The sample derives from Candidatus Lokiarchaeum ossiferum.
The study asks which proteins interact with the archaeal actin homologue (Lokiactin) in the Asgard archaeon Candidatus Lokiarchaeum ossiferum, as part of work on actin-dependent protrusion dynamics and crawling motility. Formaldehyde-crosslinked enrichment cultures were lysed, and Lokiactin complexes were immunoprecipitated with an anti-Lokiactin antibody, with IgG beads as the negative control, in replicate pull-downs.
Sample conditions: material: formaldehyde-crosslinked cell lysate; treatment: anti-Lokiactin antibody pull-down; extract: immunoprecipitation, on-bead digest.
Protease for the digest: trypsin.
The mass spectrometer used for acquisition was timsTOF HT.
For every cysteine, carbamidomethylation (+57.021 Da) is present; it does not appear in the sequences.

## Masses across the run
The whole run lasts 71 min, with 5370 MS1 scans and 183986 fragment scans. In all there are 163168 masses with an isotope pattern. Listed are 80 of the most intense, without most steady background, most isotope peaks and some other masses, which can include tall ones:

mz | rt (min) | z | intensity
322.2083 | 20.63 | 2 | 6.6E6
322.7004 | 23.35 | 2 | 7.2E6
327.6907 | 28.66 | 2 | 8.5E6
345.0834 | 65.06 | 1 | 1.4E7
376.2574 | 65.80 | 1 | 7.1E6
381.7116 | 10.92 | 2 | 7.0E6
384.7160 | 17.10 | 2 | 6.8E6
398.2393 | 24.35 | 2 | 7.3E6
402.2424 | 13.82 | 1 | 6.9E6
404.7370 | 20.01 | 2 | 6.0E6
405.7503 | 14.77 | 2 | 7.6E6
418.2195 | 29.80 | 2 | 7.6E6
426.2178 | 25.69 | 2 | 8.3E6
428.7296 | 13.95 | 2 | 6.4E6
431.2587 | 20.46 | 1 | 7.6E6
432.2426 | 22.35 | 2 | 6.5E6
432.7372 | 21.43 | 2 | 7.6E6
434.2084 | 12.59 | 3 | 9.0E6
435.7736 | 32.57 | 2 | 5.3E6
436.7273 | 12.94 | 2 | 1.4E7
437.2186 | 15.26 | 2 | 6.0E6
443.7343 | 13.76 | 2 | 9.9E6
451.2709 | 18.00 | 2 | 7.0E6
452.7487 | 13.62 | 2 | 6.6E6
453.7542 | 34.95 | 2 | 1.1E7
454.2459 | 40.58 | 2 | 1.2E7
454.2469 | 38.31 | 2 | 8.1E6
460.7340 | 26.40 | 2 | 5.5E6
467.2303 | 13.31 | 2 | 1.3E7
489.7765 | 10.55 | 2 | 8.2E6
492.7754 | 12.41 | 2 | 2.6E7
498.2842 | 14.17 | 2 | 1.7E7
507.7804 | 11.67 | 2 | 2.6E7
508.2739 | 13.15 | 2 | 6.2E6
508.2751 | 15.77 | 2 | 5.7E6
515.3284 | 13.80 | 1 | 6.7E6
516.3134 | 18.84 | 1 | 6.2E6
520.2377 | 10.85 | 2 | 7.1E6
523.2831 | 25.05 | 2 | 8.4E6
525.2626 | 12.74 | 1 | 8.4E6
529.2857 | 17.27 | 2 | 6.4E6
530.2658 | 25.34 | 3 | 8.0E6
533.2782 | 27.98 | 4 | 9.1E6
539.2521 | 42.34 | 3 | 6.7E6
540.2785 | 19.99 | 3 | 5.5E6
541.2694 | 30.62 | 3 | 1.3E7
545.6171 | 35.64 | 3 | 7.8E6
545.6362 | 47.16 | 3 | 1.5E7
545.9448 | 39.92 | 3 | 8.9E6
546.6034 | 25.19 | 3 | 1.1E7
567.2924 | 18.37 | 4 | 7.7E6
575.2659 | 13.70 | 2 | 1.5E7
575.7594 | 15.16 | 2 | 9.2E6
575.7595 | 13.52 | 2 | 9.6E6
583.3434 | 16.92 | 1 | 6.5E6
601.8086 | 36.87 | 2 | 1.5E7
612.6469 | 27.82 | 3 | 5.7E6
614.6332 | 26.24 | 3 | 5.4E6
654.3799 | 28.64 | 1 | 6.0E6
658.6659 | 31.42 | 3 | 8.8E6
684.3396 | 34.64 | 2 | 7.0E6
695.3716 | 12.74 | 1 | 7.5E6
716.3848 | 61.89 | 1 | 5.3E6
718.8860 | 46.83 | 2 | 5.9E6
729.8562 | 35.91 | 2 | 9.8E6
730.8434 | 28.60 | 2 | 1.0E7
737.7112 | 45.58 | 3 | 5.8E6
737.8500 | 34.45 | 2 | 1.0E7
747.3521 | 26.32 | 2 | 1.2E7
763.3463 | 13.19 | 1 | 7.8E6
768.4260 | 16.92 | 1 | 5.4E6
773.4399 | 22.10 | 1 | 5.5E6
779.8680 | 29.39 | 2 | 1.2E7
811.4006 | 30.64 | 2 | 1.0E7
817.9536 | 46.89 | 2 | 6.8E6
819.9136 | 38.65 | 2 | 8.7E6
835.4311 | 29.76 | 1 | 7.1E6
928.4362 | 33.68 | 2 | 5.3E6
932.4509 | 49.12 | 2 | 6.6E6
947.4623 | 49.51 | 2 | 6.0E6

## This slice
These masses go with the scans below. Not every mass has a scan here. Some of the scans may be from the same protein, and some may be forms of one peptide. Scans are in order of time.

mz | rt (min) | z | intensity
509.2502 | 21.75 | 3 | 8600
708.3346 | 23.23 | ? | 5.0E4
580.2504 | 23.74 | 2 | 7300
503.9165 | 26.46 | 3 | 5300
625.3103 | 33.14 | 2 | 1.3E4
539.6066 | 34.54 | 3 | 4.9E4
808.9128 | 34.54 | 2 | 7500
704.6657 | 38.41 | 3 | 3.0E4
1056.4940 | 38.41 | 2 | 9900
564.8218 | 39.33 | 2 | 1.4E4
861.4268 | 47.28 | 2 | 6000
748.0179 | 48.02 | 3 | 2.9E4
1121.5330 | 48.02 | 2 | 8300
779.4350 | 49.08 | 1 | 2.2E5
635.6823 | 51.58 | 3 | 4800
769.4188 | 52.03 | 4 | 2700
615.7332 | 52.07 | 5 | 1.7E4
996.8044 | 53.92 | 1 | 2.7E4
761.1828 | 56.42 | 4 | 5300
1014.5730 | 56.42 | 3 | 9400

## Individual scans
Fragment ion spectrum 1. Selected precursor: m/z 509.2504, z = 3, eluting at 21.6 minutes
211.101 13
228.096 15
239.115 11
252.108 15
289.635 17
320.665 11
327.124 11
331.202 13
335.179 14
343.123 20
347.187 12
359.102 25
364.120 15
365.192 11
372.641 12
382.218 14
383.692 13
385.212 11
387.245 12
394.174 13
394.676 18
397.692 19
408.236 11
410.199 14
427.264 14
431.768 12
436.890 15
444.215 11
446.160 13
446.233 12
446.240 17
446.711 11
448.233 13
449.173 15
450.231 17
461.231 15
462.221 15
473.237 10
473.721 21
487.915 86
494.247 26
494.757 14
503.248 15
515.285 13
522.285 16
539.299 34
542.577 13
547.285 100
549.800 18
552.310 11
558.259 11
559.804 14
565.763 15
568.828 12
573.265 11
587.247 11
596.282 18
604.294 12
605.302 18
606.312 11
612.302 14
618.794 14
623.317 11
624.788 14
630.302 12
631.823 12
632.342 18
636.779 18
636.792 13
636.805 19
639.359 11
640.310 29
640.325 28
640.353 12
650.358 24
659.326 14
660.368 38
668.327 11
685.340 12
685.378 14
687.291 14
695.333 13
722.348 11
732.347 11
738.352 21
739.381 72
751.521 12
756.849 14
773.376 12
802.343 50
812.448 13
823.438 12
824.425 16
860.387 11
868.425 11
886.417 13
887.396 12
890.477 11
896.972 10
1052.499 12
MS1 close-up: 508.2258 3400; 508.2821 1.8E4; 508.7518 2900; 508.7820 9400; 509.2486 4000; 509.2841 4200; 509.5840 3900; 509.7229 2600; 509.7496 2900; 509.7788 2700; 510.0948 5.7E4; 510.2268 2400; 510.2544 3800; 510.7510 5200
Ranked matches:
1. HVQQFM[Oxidation]AENHLR [90%]
Explained peaks: 539.299 y4, 739.381 y6 +AE, 886.417 y7 +M[Oxidation], 365.192 b3 +HVQ, 640.325 b5 +QF, 320.665 b5^2+, 394.174 b6^2+ +M[Oxidation], 408.236 y3-NH3, 522.285 y4-NH3, 722.348 y6-NH3, 868.425 y7-H2O, 636.792 y10-NH3^2+, 347.187 b3-H2O, 487.915 p-CH4SO^3+, 503.248 p-H2O^3+

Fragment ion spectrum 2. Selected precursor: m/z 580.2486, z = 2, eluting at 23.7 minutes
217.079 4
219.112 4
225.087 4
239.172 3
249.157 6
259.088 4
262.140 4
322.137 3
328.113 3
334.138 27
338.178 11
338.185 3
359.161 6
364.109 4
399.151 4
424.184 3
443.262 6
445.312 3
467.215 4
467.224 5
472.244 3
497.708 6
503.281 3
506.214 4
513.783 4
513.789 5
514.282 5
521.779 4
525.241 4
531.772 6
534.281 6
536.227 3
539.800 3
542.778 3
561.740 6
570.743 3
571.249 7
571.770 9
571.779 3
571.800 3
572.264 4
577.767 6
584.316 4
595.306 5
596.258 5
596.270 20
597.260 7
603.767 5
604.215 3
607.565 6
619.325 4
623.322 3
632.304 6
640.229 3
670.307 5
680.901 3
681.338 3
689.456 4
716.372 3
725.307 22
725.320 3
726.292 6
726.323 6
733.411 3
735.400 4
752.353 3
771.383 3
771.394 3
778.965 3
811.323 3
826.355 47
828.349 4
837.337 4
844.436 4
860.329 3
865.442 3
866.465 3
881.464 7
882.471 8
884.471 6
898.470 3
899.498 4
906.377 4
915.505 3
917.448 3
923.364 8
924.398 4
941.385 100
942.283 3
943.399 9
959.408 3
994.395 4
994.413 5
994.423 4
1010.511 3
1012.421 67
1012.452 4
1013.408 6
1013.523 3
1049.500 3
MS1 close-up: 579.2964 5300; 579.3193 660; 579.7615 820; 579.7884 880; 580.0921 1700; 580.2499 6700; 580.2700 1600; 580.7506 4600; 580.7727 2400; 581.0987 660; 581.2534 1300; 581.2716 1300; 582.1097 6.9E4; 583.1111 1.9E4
Ranked matches: no reliable match

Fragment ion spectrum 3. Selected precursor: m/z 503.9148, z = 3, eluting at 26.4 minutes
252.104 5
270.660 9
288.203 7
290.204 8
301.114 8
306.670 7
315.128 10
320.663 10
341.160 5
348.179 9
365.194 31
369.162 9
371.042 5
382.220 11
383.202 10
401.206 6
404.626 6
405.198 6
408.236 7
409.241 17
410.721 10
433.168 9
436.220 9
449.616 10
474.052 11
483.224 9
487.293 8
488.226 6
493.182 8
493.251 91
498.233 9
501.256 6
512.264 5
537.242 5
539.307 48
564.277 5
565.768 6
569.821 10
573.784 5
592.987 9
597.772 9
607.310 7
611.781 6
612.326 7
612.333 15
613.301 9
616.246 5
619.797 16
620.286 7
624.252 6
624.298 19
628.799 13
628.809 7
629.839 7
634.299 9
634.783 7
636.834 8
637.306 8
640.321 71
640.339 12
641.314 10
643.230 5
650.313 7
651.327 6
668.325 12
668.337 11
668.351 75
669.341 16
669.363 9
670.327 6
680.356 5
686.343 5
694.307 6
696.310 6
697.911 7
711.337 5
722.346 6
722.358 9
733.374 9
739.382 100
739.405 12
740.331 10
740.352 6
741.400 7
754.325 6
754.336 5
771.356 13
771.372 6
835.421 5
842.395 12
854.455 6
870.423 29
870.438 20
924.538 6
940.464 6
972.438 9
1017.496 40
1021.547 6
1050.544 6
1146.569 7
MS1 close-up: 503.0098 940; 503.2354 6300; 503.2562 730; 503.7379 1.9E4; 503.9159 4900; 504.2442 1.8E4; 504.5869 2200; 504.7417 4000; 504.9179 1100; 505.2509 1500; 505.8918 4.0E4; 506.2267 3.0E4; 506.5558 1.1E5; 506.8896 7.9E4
Relative to scan 1, this peptide measures about 16.01 Da lighter. Shared peaks include scan 1's b3, b5, b5^2+, y4 and y6. Moved by the same mass: that scan's y7 to 870.423.
Ranked matches:
1. HVQQFMAENHLR [99%]
Explained peaks: 288.203 y2 +LR, 539.307 y4 +NH, 668.351 y5 +E, 739.382 y6 +A, 870.423 y7 +M, 1017.496 y8 +F, 637.306 y10^2+ +QQ, 365.194 b3 +HVQ, 493.251 b4 +Q, 640.321 b5 +F, 320.663 b5^2+, 771.356 b6 +M, 842.395 b7 +A, 611.781 b10^2+ +ENH, 668.325 b11^2+ +L, 408.236 y3-NH3, 651.327 y5-NH3, 722.358 y6-NH3, 564.277 y9-H2O^2+, 628.799 y10-NH3^2+, 754.336 b6-NH3, 612.326 a5, 498.233 p-NH3^3+, 315.128 int. AEN

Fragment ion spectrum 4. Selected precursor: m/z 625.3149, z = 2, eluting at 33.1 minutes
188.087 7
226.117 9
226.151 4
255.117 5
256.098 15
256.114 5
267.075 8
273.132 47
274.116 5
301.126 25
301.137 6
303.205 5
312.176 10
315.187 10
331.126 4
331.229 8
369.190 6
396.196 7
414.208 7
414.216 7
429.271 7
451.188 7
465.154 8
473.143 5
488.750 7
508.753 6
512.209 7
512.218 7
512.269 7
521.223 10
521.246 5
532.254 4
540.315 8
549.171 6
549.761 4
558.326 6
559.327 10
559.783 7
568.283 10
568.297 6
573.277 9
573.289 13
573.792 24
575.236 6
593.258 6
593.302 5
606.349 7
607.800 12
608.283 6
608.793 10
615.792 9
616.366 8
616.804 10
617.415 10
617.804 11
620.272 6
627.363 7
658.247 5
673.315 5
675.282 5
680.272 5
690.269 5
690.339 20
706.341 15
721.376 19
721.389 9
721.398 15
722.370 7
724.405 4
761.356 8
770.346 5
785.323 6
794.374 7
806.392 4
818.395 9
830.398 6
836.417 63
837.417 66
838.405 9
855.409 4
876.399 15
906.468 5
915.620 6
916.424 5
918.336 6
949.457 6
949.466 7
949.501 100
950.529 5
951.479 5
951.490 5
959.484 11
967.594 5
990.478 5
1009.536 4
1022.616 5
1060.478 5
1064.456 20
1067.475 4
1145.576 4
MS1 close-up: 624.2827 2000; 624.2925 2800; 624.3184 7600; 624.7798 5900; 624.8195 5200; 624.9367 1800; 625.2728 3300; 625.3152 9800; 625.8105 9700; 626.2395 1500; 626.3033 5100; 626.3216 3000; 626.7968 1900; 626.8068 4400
Ranked matches:
1. NWLDYEGKPK [99%]
Explained peaks: 558.326 y5, 721.389 y6 +Y, 836.417 y7 +D, 949.501 y8 +L, 568.297 y9^2+ +W, 301.126 b2 +NW, 414.216 b3 +L, 540.315 y5-H2O, 559.783 y9-NH3^2+, 512.218 b4-NH3, 675.282 b5-NH3, 616.804 p-NH3^2+, 521.223 int. LDYE, 837.417 y7 isotope

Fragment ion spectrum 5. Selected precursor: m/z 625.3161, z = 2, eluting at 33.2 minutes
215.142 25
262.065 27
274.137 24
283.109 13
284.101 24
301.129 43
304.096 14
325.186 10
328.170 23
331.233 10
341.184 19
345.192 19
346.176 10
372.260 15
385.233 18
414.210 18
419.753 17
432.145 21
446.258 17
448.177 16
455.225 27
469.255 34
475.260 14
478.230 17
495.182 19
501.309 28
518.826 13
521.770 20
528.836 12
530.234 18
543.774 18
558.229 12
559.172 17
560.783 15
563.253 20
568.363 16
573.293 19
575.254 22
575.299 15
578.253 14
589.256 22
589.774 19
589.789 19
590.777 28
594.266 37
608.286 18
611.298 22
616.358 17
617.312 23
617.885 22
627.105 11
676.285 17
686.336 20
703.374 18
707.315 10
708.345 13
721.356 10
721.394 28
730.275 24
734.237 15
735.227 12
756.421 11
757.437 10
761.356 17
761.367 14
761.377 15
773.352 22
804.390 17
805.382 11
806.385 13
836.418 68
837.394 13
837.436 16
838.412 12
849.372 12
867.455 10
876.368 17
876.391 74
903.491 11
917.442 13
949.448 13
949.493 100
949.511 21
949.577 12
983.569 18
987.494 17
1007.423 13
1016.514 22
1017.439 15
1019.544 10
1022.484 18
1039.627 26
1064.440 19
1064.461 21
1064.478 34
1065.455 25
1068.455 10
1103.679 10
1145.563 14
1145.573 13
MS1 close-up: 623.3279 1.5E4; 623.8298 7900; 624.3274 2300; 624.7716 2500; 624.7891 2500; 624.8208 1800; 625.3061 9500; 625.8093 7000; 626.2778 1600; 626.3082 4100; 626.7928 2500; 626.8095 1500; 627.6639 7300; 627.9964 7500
Same precursor as scan 4 and at about the same time. Recurring here: that scan's b2, b3, y6, y7 and y8.
Ranked matches:
1. NWLDYEGKPK [90%]
Explained peaks: 372.260 y3 +KPK, 721.394 y6 +YEG, 836.418 y7 +D, 949.493 y8 +L, 475.260 y8^2+, 301.129 b2 +NW, 414.210 b3 +L, 703.374 y6-H2O, 284.101 b2-NH3

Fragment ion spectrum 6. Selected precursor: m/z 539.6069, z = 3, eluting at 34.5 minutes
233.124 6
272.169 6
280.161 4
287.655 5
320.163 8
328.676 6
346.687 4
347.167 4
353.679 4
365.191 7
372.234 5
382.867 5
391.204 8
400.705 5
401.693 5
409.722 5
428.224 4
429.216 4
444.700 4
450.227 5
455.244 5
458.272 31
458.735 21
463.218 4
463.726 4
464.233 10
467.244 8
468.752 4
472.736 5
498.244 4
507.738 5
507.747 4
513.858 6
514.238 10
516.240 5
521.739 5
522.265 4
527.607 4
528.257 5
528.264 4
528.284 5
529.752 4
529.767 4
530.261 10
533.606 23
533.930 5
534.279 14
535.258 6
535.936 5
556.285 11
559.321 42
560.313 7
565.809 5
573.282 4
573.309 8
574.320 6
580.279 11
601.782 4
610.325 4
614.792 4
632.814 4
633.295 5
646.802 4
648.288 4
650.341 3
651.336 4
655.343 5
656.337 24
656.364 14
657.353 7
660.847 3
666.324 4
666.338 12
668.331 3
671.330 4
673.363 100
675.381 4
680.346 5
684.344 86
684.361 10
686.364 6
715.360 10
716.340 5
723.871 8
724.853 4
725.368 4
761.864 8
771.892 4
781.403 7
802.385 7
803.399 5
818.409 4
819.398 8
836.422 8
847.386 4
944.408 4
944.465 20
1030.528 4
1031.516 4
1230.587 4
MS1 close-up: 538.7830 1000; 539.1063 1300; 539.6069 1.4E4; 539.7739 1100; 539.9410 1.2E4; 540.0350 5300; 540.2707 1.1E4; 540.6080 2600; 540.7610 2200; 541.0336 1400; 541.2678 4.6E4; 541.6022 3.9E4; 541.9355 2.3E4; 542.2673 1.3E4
Ranked matches:
1. GLFHTQPYNTSVPR [99%]
Explained peaks: 272.169 y2 +PR, 458.272 y4 +SV, 559.321 y5 +T, 280.161 y5^2+, 673.363 y6 +N, 836.422 y7 +Y, 467.244 y8^2+ +P, 723.871 y12^2+, 455.244 b4, 556.285 b5 +T, 684.344 b6 +Q, 781.403 b7 +P, 391.204 b7^2+, 944.465 b8 +Y, 472.736 b8^2+, 529.752 b9^2+ +N, 580.279 b10^2+ +T, 655.343 y6-H2O, 656.337 y6-NH3, 328.676 y6-NH3^2+, 818.409 y7-H2O, 819.398 y7-NH3, 458.735 y8-NH3^2+, 522.265 y9-H2O^2+, 573.282 y10-NH3^2+, 715.360 y12-NH3^2+, 771.892 y13-NH3^2+, 666.338 b6-H2O, 463.726 b8-H2O^2+, 614.792 b11-H2O^2+, 533.606 p-H2O^3+, 533.930 p-NH3^3+, 514.238 int. FHTQ

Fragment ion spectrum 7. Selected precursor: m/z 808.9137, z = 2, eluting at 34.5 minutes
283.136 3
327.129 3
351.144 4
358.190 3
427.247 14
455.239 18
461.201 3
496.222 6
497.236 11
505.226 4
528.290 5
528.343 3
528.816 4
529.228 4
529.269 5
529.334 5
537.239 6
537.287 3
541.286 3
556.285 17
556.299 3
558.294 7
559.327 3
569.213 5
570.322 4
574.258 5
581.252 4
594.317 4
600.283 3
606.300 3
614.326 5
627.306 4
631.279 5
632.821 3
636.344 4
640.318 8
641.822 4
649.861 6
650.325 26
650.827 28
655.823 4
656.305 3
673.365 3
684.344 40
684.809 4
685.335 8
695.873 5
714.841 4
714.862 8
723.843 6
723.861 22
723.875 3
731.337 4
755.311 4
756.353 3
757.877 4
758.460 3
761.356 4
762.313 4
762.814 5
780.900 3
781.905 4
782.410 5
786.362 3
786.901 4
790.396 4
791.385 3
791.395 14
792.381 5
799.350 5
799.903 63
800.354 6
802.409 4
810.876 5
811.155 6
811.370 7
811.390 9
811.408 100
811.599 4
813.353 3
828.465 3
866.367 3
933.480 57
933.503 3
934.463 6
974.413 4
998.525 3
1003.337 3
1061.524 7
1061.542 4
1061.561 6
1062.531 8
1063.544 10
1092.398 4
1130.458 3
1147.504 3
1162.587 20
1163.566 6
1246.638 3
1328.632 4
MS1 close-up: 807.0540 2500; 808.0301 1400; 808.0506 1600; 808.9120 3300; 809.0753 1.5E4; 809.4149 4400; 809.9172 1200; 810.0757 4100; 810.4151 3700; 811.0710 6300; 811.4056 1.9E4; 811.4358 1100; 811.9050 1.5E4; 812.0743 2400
Same neutral mass as scan 6, at another charge and at about the same time. Shared peaks include that scan's b4, b5, b6, y5, y6 and y12^2+.
Ranked matches:
1. GLFHTQPYNTSVPR [99%]
Explained peaks: 559.327 y5, 673.365 y6 +N, 933.480 y8 +PY, 1061.542 y9 +Q, 1162.587 y10 +T, 650.325 y11^2+ +H, 723.861 y12^2+ +F, 455.239 b4, 556.285 b5 +T, 684.344 b6 +Q, 641.822 y11-NH3^2+, 714.862 y12-H2O^2+, 1328.632 b12-NH3, 427.247 a4, 528.290 a5, 799.903 p-H2O^2+, 650.827 y11^2+ isotope

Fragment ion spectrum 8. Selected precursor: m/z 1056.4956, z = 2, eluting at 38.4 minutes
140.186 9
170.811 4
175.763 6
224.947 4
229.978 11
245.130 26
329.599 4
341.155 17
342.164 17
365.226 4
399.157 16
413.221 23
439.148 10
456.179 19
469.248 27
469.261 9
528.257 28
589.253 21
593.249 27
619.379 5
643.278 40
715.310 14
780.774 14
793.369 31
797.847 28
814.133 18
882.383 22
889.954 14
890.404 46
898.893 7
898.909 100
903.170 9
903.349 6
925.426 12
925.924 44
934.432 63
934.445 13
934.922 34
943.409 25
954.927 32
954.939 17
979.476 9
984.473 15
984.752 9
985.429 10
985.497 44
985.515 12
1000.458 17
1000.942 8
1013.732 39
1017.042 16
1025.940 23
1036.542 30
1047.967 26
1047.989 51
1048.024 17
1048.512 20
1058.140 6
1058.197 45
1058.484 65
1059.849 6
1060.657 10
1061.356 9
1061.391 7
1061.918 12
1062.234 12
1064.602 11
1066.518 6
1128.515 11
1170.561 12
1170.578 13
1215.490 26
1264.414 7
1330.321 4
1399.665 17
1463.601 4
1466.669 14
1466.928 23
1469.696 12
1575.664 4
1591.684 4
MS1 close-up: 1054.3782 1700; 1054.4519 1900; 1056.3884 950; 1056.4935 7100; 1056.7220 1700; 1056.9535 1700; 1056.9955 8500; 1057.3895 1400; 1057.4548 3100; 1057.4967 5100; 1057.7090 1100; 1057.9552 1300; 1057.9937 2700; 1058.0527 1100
Ranked matches:
1. IMAPDDATQNACEIIHQGK [98%]
Explained peaks: 469.248 y4, 984.473 y8, 1469.696 y13, 898.909 y16^2+ +PDD, 934.432 y17^2+ +A, 245.130 b2 +IM, 413.221 b4 +AP, 528.257 b5 +D, 643.278 b6 +D, 943.409 b9 +ATQ, 1128.515 b11 +NA, 954.927 b17^2+, 890.404 y16-NH3^2+, 925.924 y17-NH3^2+, 925.426 b9-H2O, 882.383 b16-NH3^2+, 1047.989 p-NH3^2+

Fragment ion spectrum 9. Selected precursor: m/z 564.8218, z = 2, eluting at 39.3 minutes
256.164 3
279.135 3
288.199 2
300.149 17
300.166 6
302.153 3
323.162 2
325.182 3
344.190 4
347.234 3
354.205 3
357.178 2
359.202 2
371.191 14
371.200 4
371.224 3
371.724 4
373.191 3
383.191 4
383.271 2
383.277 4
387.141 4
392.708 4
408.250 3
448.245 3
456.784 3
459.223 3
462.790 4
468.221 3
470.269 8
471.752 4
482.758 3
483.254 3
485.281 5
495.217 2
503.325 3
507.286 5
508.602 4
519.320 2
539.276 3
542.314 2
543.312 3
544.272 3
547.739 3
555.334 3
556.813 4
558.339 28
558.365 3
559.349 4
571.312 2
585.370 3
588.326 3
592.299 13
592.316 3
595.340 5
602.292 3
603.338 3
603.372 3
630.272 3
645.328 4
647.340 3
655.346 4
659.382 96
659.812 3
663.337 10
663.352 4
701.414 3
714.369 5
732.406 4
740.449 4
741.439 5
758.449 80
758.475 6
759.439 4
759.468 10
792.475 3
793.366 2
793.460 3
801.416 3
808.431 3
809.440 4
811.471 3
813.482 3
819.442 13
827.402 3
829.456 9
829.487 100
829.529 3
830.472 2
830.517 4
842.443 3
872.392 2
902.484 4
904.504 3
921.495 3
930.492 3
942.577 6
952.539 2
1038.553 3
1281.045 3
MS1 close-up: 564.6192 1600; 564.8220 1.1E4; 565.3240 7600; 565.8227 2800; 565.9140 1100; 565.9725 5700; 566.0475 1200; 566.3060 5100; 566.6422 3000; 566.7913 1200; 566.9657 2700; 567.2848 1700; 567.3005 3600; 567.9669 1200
Ranked matches:
1. DAIAVTGNVLR [99%]
Explained peaks: 288.199 y2 +LR, 558.339 y5 +GNV, 659.382 y6 +T, 758.449 y7 +V, 829.487 y8 +A, 942.577 y9 +I, 300.149 b3 +DAI, 371.191 b4 +A, 470.269 b5 +V, 571.312 b6 +T, 740.449 y7-H2O, 741.439 y7-NH3, 811.471 y8-H2O, 462.790 y9-H2O^2+, 543.312 a6, 256.164 int. AIA

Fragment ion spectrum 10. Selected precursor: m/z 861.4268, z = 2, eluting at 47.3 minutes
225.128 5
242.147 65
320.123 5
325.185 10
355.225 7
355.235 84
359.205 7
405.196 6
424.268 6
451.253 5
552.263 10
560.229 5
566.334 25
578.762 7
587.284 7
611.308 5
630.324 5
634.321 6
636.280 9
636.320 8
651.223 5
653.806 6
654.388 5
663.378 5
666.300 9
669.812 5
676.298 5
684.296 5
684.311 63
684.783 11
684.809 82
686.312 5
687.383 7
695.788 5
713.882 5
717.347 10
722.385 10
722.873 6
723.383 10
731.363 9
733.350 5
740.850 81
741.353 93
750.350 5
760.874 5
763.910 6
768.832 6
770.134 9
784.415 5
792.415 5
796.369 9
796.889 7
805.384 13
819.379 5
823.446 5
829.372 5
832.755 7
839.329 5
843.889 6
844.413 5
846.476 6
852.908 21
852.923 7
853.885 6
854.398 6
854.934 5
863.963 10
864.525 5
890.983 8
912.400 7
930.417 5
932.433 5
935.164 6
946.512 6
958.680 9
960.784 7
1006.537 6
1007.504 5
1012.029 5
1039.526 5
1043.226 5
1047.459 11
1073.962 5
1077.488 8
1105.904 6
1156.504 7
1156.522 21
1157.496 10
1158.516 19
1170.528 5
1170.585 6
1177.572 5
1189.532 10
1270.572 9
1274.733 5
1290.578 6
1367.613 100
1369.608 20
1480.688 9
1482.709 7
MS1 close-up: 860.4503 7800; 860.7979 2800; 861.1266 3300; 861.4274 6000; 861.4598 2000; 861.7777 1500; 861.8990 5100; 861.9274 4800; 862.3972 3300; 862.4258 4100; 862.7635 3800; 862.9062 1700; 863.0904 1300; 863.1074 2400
Ranked matches:
1. IQLPNPETYNFEEK [99%]
Explained peaks: 405.196 y3 +EEK, 552.263 y4 +F, 666.300 y5 +N, 829.372 y6 +Y, 930.417 y7 +T, 1156.522 y9 +PE, 578.762 y9^2+, 1270.572 y10 +N, 1367.613 y11 +P, 684.311 y11^2+, 1480.688 y12 +L, 740.850 y12^2+, 242.147 b2 +IQ, 355.235 b3 +L, 566.334 b5 +PN, 663.378 b6 +P, 792.415 b7 +E, 1170.585 b10 +TYN, 912.400 y7-H2O, 796.369 y13-NH3^2+, 225.128 b2-NH3, 1039.526 b9-NH3, 852.908 p-NH3^2+, 325.185 int. LPN, 684.809 y11^2+ isotope, 741.353 y12^2+ isotope

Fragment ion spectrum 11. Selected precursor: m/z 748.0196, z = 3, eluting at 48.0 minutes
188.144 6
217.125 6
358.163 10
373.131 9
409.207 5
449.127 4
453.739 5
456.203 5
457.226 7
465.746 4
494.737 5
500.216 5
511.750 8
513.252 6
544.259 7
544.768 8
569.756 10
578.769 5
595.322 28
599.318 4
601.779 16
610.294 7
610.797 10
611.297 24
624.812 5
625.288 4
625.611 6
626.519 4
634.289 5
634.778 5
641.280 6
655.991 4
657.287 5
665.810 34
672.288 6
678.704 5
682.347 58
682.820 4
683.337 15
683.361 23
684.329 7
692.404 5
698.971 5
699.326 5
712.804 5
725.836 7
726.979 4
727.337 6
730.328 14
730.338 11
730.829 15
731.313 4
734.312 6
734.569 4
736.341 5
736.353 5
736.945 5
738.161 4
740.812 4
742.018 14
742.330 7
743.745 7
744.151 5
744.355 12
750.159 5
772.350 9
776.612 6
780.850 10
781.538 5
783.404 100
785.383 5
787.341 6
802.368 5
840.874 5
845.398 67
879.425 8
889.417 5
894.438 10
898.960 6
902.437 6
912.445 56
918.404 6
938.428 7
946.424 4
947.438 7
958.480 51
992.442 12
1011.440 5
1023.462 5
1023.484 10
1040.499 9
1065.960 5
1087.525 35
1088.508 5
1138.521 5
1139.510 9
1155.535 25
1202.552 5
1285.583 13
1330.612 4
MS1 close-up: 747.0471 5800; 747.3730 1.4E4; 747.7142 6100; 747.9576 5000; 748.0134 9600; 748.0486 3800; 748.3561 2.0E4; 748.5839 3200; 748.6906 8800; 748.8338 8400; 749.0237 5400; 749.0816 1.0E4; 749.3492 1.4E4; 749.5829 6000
Ranked matches:
1. AGMTHIAYIEDQETSPFFGK [99%]
Explained peaks: 595.322 y5, 783.404 y7 +TS, 912.445 y8 +E, 1040.499 y9 +Q, 1155.535 y10 +D, 699.326 y12^2+ +IE, 611.297 b6, 845.398 b8 +AY, 958.480 b9 +I, 1087.525 b10 +E, 544.259 b10^2+, 1202.552 b11 +D, 601.779 b11^2+, 1330.612 b12 +Q, 665.810 b12^2+, 730.328 b13^2+ +E, 780.850 b14^2+ +T, 946.424 b17^2+ +SPF, 894.438 y8-H2O, 1023.484 y9-NH3, 511.750 y9-H2O^2+, 569.756 y10-NH3^2+, 657.287 b12-NH3^2+, 772.350 b14-NH3^2+, 1011.440 b18-NH3^2+, 742.018 p-H2O^3+, 358.163 int. IED, 730.829 b13^2+ isotope

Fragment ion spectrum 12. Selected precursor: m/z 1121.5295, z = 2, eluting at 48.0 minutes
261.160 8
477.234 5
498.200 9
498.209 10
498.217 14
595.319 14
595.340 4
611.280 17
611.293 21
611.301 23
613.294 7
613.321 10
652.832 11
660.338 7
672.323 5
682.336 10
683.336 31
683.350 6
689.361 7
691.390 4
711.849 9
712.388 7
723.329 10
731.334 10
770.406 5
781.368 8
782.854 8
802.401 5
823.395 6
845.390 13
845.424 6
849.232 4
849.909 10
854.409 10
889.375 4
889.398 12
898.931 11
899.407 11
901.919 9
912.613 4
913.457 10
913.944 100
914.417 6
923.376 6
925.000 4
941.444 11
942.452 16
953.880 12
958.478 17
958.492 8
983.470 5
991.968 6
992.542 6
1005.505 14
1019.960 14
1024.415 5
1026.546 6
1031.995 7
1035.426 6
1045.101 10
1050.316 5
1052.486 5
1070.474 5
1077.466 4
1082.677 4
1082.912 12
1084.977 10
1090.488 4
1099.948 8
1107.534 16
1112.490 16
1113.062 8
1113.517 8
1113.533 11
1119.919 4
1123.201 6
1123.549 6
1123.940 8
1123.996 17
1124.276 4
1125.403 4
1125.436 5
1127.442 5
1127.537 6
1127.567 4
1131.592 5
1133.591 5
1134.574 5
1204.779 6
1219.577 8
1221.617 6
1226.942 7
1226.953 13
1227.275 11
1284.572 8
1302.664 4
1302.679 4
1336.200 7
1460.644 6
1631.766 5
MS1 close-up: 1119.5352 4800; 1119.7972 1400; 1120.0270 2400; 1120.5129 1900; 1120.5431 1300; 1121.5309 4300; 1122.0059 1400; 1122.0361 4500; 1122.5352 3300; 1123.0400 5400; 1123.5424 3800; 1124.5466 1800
The same neutral mass as scan 11, at another charge and at about the same time. The peaks in common include scan 11's b6, b8, b9 and y5.
Ranked matches:
1. AGMTHIAYIEDQETSPFFGK [90%]
Explained peaks: 595.319 y5, 1284.572 y11, 1631.766 y14 +AYI, 941.444 y16^2+ +HI, 991.968 y17^2+ +T, 498.217 b5, 611.301 b6 +I, 682.336 b7 +A, 845.390 b8 +Y, 958.478 b9 +I, 1019.960 b18^2+, 983.470 y17-NH3^2+

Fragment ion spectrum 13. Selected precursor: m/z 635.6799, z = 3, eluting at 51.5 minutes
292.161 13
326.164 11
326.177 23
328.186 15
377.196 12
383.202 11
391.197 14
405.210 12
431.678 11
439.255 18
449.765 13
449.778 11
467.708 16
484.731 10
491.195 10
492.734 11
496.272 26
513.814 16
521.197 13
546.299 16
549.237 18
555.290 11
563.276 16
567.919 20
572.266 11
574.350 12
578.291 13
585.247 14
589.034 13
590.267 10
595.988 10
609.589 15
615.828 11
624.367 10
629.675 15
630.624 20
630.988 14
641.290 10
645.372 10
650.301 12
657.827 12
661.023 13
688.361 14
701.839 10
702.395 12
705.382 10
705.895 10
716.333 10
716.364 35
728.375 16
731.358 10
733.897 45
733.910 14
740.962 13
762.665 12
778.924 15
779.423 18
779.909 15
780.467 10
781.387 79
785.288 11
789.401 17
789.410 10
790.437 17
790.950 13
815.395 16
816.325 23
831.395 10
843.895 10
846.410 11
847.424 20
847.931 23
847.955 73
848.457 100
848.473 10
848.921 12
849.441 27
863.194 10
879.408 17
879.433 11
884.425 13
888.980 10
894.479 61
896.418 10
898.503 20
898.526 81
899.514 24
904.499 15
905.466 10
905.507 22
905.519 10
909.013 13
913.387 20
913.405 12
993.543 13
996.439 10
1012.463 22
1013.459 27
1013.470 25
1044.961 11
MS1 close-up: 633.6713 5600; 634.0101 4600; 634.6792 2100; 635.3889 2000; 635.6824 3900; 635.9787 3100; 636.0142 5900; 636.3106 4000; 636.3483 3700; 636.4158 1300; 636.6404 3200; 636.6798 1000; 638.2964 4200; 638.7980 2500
Ranked matches:
1. PIDIGGYYKPVEELAIK [99%]
Explained peaks: 702.395 y6, 898.526 y8 +PV, 449.765 y8^2+, 513.814 y9^2+ +K, 705.382 y12^2+ +GYY, 733.897 y13^2+ +G, 790.437 y14^2+ +I, 847.955 y15^2+ +D, 904.499 y16^2+ +I, 326.177 b3 +PID, 439.255 b4 +I, 496.272 b5 +G, 716.364 b7 +GY, 879.433 b8 +Y, 731.358 b13^2+, 688.361 a7, 629.675 p-H2O^3+, 391.197 int. IGGY, 848.457 y15^2+ isotope

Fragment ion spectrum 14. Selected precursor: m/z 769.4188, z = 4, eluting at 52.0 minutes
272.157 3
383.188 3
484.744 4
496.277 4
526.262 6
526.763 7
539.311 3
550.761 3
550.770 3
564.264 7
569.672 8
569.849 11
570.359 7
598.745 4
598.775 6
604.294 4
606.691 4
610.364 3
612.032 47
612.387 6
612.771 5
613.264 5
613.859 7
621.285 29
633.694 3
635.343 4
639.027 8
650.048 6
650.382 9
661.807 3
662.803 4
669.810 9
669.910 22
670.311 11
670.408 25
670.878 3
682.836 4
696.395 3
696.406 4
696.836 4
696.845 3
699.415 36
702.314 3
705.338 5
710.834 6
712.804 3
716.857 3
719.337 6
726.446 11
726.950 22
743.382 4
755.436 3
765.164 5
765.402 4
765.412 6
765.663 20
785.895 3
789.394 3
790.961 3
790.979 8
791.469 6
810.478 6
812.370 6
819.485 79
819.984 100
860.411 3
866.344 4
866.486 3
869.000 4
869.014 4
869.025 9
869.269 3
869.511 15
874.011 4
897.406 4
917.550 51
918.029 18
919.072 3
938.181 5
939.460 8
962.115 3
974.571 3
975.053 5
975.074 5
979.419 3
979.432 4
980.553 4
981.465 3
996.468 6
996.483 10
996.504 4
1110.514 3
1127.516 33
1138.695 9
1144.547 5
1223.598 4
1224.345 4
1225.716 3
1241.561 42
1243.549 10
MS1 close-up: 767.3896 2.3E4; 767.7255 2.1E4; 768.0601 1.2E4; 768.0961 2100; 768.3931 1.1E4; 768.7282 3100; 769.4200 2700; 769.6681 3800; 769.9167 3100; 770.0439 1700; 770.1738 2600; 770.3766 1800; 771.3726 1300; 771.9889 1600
Ranked matches:
1. VYLRDEYGMNPVGEILSPTLKPELGRK [99%]
Explained peaks: 699.415 y6, 1138.695 y10, 569.849 y10^2+, 1225.716 y11 +S, 669.910 y12^2+ +L, 726.446 y13^2+ +I, 790.979 y14^2+ +E, 819.485 y15^2+ +G, 869.014 y16^2+ +V, 917.550 y17^2+ +P, 612.032 y17^3+, 974.571 y18^2+ +N, 650.048 y18^3+, 938.181 y25^3+, 939.460 b7, 996.483 b8 +G, 1127.516 b9 +M, 564.264 b9^2+, 1241.561 b10 +N, 621.285 b10^2+, 669.810 b11^2+ +P, 719.337 b12^2+ +V, 812.370 b14^2+ +GE, 810.478 y7-NH3, 1110.514 b9-NH3, 612.771 b10-NH3^2+, 710.834 b12-NH3^2+, 860.411 b15-NH3^2+, 765.164 p-NH3^4+, 496.277 int. PVGEI, 650.382 y18^3+ isotope, 670.311 b11^2+ isotope, 670.408 y12^2+ isotope, 765.412 p-NH3^4+ isotope, 765.663 p-NH3^4+ 2nd isotope, 819.984 y15^2+ isotope, 975.074 y18^2+ isotope

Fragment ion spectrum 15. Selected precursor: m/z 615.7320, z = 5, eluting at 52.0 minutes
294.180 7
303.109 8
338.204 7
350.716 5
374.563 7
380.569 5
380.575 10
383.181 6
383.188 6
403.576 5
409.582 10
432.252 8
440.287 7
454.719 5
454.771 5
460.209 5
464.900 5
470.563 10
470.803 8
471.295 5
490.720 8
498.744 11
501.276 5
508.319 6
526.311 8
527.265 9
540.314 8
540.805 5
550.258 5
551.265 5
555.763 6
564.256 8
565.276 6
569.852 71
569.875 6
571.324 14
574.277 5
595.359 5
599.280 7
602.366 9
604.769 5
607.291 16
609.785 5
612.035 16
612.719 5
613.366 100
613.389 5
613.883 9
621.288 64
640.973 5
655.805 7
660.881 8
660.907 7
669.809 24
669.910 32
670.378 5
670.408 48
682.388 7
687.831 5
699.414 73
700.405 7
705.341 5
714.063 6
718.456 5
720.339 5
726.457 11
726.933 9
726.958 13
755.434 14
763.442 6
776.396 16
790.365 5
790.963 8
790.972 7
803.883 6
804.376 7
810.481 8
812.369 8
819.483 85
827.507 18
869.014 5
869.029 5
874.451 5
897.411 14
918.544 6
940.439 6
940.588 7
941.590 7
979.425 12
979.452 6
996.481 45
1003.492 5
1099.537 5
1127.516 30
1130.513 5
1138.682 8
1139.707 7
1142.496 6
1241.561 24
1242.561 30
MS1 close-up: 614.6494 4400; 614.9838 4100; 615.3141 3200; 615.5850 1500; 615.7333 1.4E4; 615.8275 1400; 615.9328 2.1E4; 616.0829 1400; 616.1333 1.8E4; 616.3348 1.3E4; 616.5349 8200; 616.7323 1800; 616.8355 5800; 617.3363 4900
Same neutral mass as scan 14, at another charge and at about the same time. Recurring here: scan 14's y10, y10^2+, y12^2+, y13^2+, y14^2+, y15^2+, y16^2+ and y17^3+.
Ranked matches:
1. VYLRDEYGMNPVGEILSPTLKPELGRK [99%]
Explained peaks: 602.366 y5, 699.414 y6 +P, 827.507 y7 +K, 940.588 y8 +L, 470.803 y8^2+, 1138.682 y10 +PT, 569.852 y10^2+, 613.366 y11^2+ +S, 669.910 y12^2+ +L, 726.457 y13^2+ +I, 790.972 y14^2+ +E, 819.483 y15^2+ +G, 869.014 y16^2+ +V, 612.035 y17^3+ +P, 776.396 b6, 996.481 b8 +YG, 498.744 b8^2+, 1127.516 b9 +M, 564.256 b9^2+, 1241.561 b10 +N, 621.288 b10^2+, 669.809 b11^2+ +P, 812.369 b14^2+ +VGE, 682.388 y6-NH3, 810.481 y7-NH3, 660.907 y12-H2O^2+, 979.452 b8-NH3, 303.109 int. GMN, 440.287 int. PTLK, 670.408 y12^2+ isotope, 726.958 y13^2+ isotope, 941.590 y8 isotope, 1242.561 b10 isotope

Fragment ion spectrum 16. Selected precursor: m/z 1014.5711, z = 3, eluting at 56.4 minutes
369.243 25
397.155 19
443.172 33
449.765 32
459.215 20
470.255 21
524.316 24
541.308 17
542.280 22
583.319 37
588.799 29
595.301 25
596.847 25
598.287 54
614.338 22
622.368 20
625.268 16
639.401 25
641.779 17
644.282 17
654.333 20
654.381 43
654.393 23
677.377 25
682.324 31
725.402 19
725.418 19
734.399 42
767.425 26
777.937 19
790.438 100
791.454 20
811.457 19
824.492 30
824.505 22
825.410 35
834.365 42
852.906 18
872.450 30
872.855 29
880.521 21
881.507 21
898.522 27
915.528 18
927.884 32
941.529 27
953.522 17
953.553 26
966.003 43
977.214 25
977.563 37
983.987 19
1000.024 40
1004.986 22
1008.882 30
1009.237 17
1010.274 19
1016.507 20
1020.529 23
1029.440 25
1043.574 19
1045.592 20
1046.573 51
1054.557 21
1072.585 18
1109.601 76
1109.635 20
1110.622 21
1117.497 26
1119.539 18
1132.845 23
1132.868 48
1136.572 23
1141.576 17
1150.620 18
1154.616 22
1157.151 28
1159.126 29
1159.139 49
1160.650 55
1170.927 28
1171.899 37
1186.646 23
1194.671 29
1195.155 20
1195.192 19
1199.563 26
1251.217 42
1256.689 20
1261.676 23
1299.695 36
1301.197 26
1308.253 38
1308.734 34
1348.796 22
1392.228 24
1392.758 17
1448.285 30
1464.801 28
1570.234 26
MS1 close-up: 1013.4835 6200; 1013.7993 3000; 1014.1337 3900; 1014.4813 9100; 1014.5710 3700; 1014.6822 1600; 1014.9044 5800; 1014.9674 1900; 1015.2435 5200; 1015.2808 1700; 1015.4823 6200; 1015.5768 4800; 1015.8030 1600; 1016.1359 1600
Compared with scan 13, the neutral mass is about 1136.67 Da heavier. Recurring here: that scan's y8, y8^2+ and y14^2+. Moved by the same mass, divided by the ion's charge: that scan's b13^2+ to 1299.695 (b24^2+ here).
Ranked matches:
1. IANELLAVQGKPIDIGGYYKPVEELAIK [90%]
Explained peaks: 898.522 y8, 449.765 y8^2+, 790.438 y14^2+, 1045.592 y19^2+, 1109.601 y20^2+ +Q, 1159.139 y21^2+ +V, 1194.671 y22^2+ +A, 1251.217 y23^2+ +L, 1464.801 y27^2+, 541.308 b5, 654.381 b6 +L, 725.418 b7 +A, 824.492 b8 +V, 1072.585 b20^2+, 1299.695 b24^2+, 1448.285 b27^2+ +LAI, 880.521 y8-H2O, 881.507 y8-NH3, 1392.758 y12-NH3, 1150.620 y21-NH3^2+, 1000.024 b19-NH3^2+, 1008.882 p-NH3^3+

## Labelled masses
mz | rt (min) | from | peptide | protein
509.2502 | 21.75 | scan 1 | HVQQFM[Oxidation]AENHLR | Isocitrate dehydrogenase (NADP(+)) (A0ABY6HMJ4)
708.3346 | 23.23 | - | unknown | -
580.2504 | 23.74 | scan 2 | unknown | -
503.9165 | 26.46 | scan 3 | HVQQFMAENHLR | Isocitrate dehydrogenase (NADP(+)) (A0ABY6HMJ4)
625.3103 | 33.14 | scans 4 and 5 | NWLDYEGKPK | 50S ribosomal protein L3 (A0ABY6HSF2)
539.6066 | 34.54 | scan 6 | GLFHTQPYNTSVPR | 50S ribosomal protein L3 (A0ABY6HSF2)
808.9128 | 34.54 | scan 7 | GLFHTQPYNTSVPR | 50S ribosomal protein L3 (A0ABY6HSF2)
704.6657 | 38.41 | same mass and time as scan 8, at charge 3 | IMAPDDATQNACEIIHQGK | Isocitrate dehydrogenase (NADP(+)) (A0ABY6HMJ4)
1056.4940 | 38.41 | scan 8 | IMAPDDATQNACEIIHQGK | Isocitrate dehydrogenase (NADP(+)) (A0ABY6HMJ4)
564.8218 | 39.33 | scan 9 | DAIAVTGNVLR | Isocitrate dehydrogenase (NADP(+)) (A0ABY6HMJ4)
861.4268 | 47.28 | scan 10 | IQLPNPETYNFEEK | 50S ribosomal protein L3 (A0ABY6HSF2)
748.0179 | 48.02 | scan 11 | AGMTHIAYIEDQETSPFFGK | 50S ribosomal protein L3 (A0ABY6HSF2)
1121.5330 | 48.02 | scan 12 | AGMTHIAYIEDQETSPFFGK | 50S ribosomal protein L3 (A0ABY6HSF2)
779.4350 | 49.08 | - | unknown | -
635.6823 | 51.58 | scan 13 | PIDIGGYYKPVEELAIK | Isocitrate dehydrogenase (NADP(+)) (A0ABY6HMJ4)
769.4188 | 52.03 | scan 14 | VYLRDEYGMNPVGEILSPTLKPELGRK | 50S ribosomal protein L3 (A0ABY6HSF2)
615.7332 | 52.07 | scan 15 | VYLRDEYGMNPVGEILSPTLKPELGRK | 50S ribosomal protein L3 (A0ABY6HSF2)
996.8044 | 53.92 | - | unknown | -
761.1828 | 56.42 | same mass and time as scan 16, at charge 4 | IANELLAVQGKPIDIGGYYKPVEELAIK | Isocitrate dehydrogenase (NADP(+)) (A0ABY6HMJ4)
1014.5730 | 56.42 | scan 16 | IANELLAVQGKPIDIGGYYKPVEELAIK | Isocitrate dehydrogenase (NADP(+)) (A0ABY6HMJ4)

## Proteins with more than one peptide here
- Scans 1, 3, 8, 9, 13 and 16: 5 peptides of Isocitrate dehydrogenase (NADP(+)) (NEF87_000071, A0ABY6HMJ4). These scans cover residues 522-551, 593-604 and 702-729 of its 744 residues.
- Scans 4, 5, 6, 7, 10, 11, 12, 14 and 15: 5 peptides of 50S ribosomal protein L3 (NEF87_002719, A0ABY6HSF2). These scans cover residues 43-52, 61-80, 101-141 and 157-170 of its 350 residues.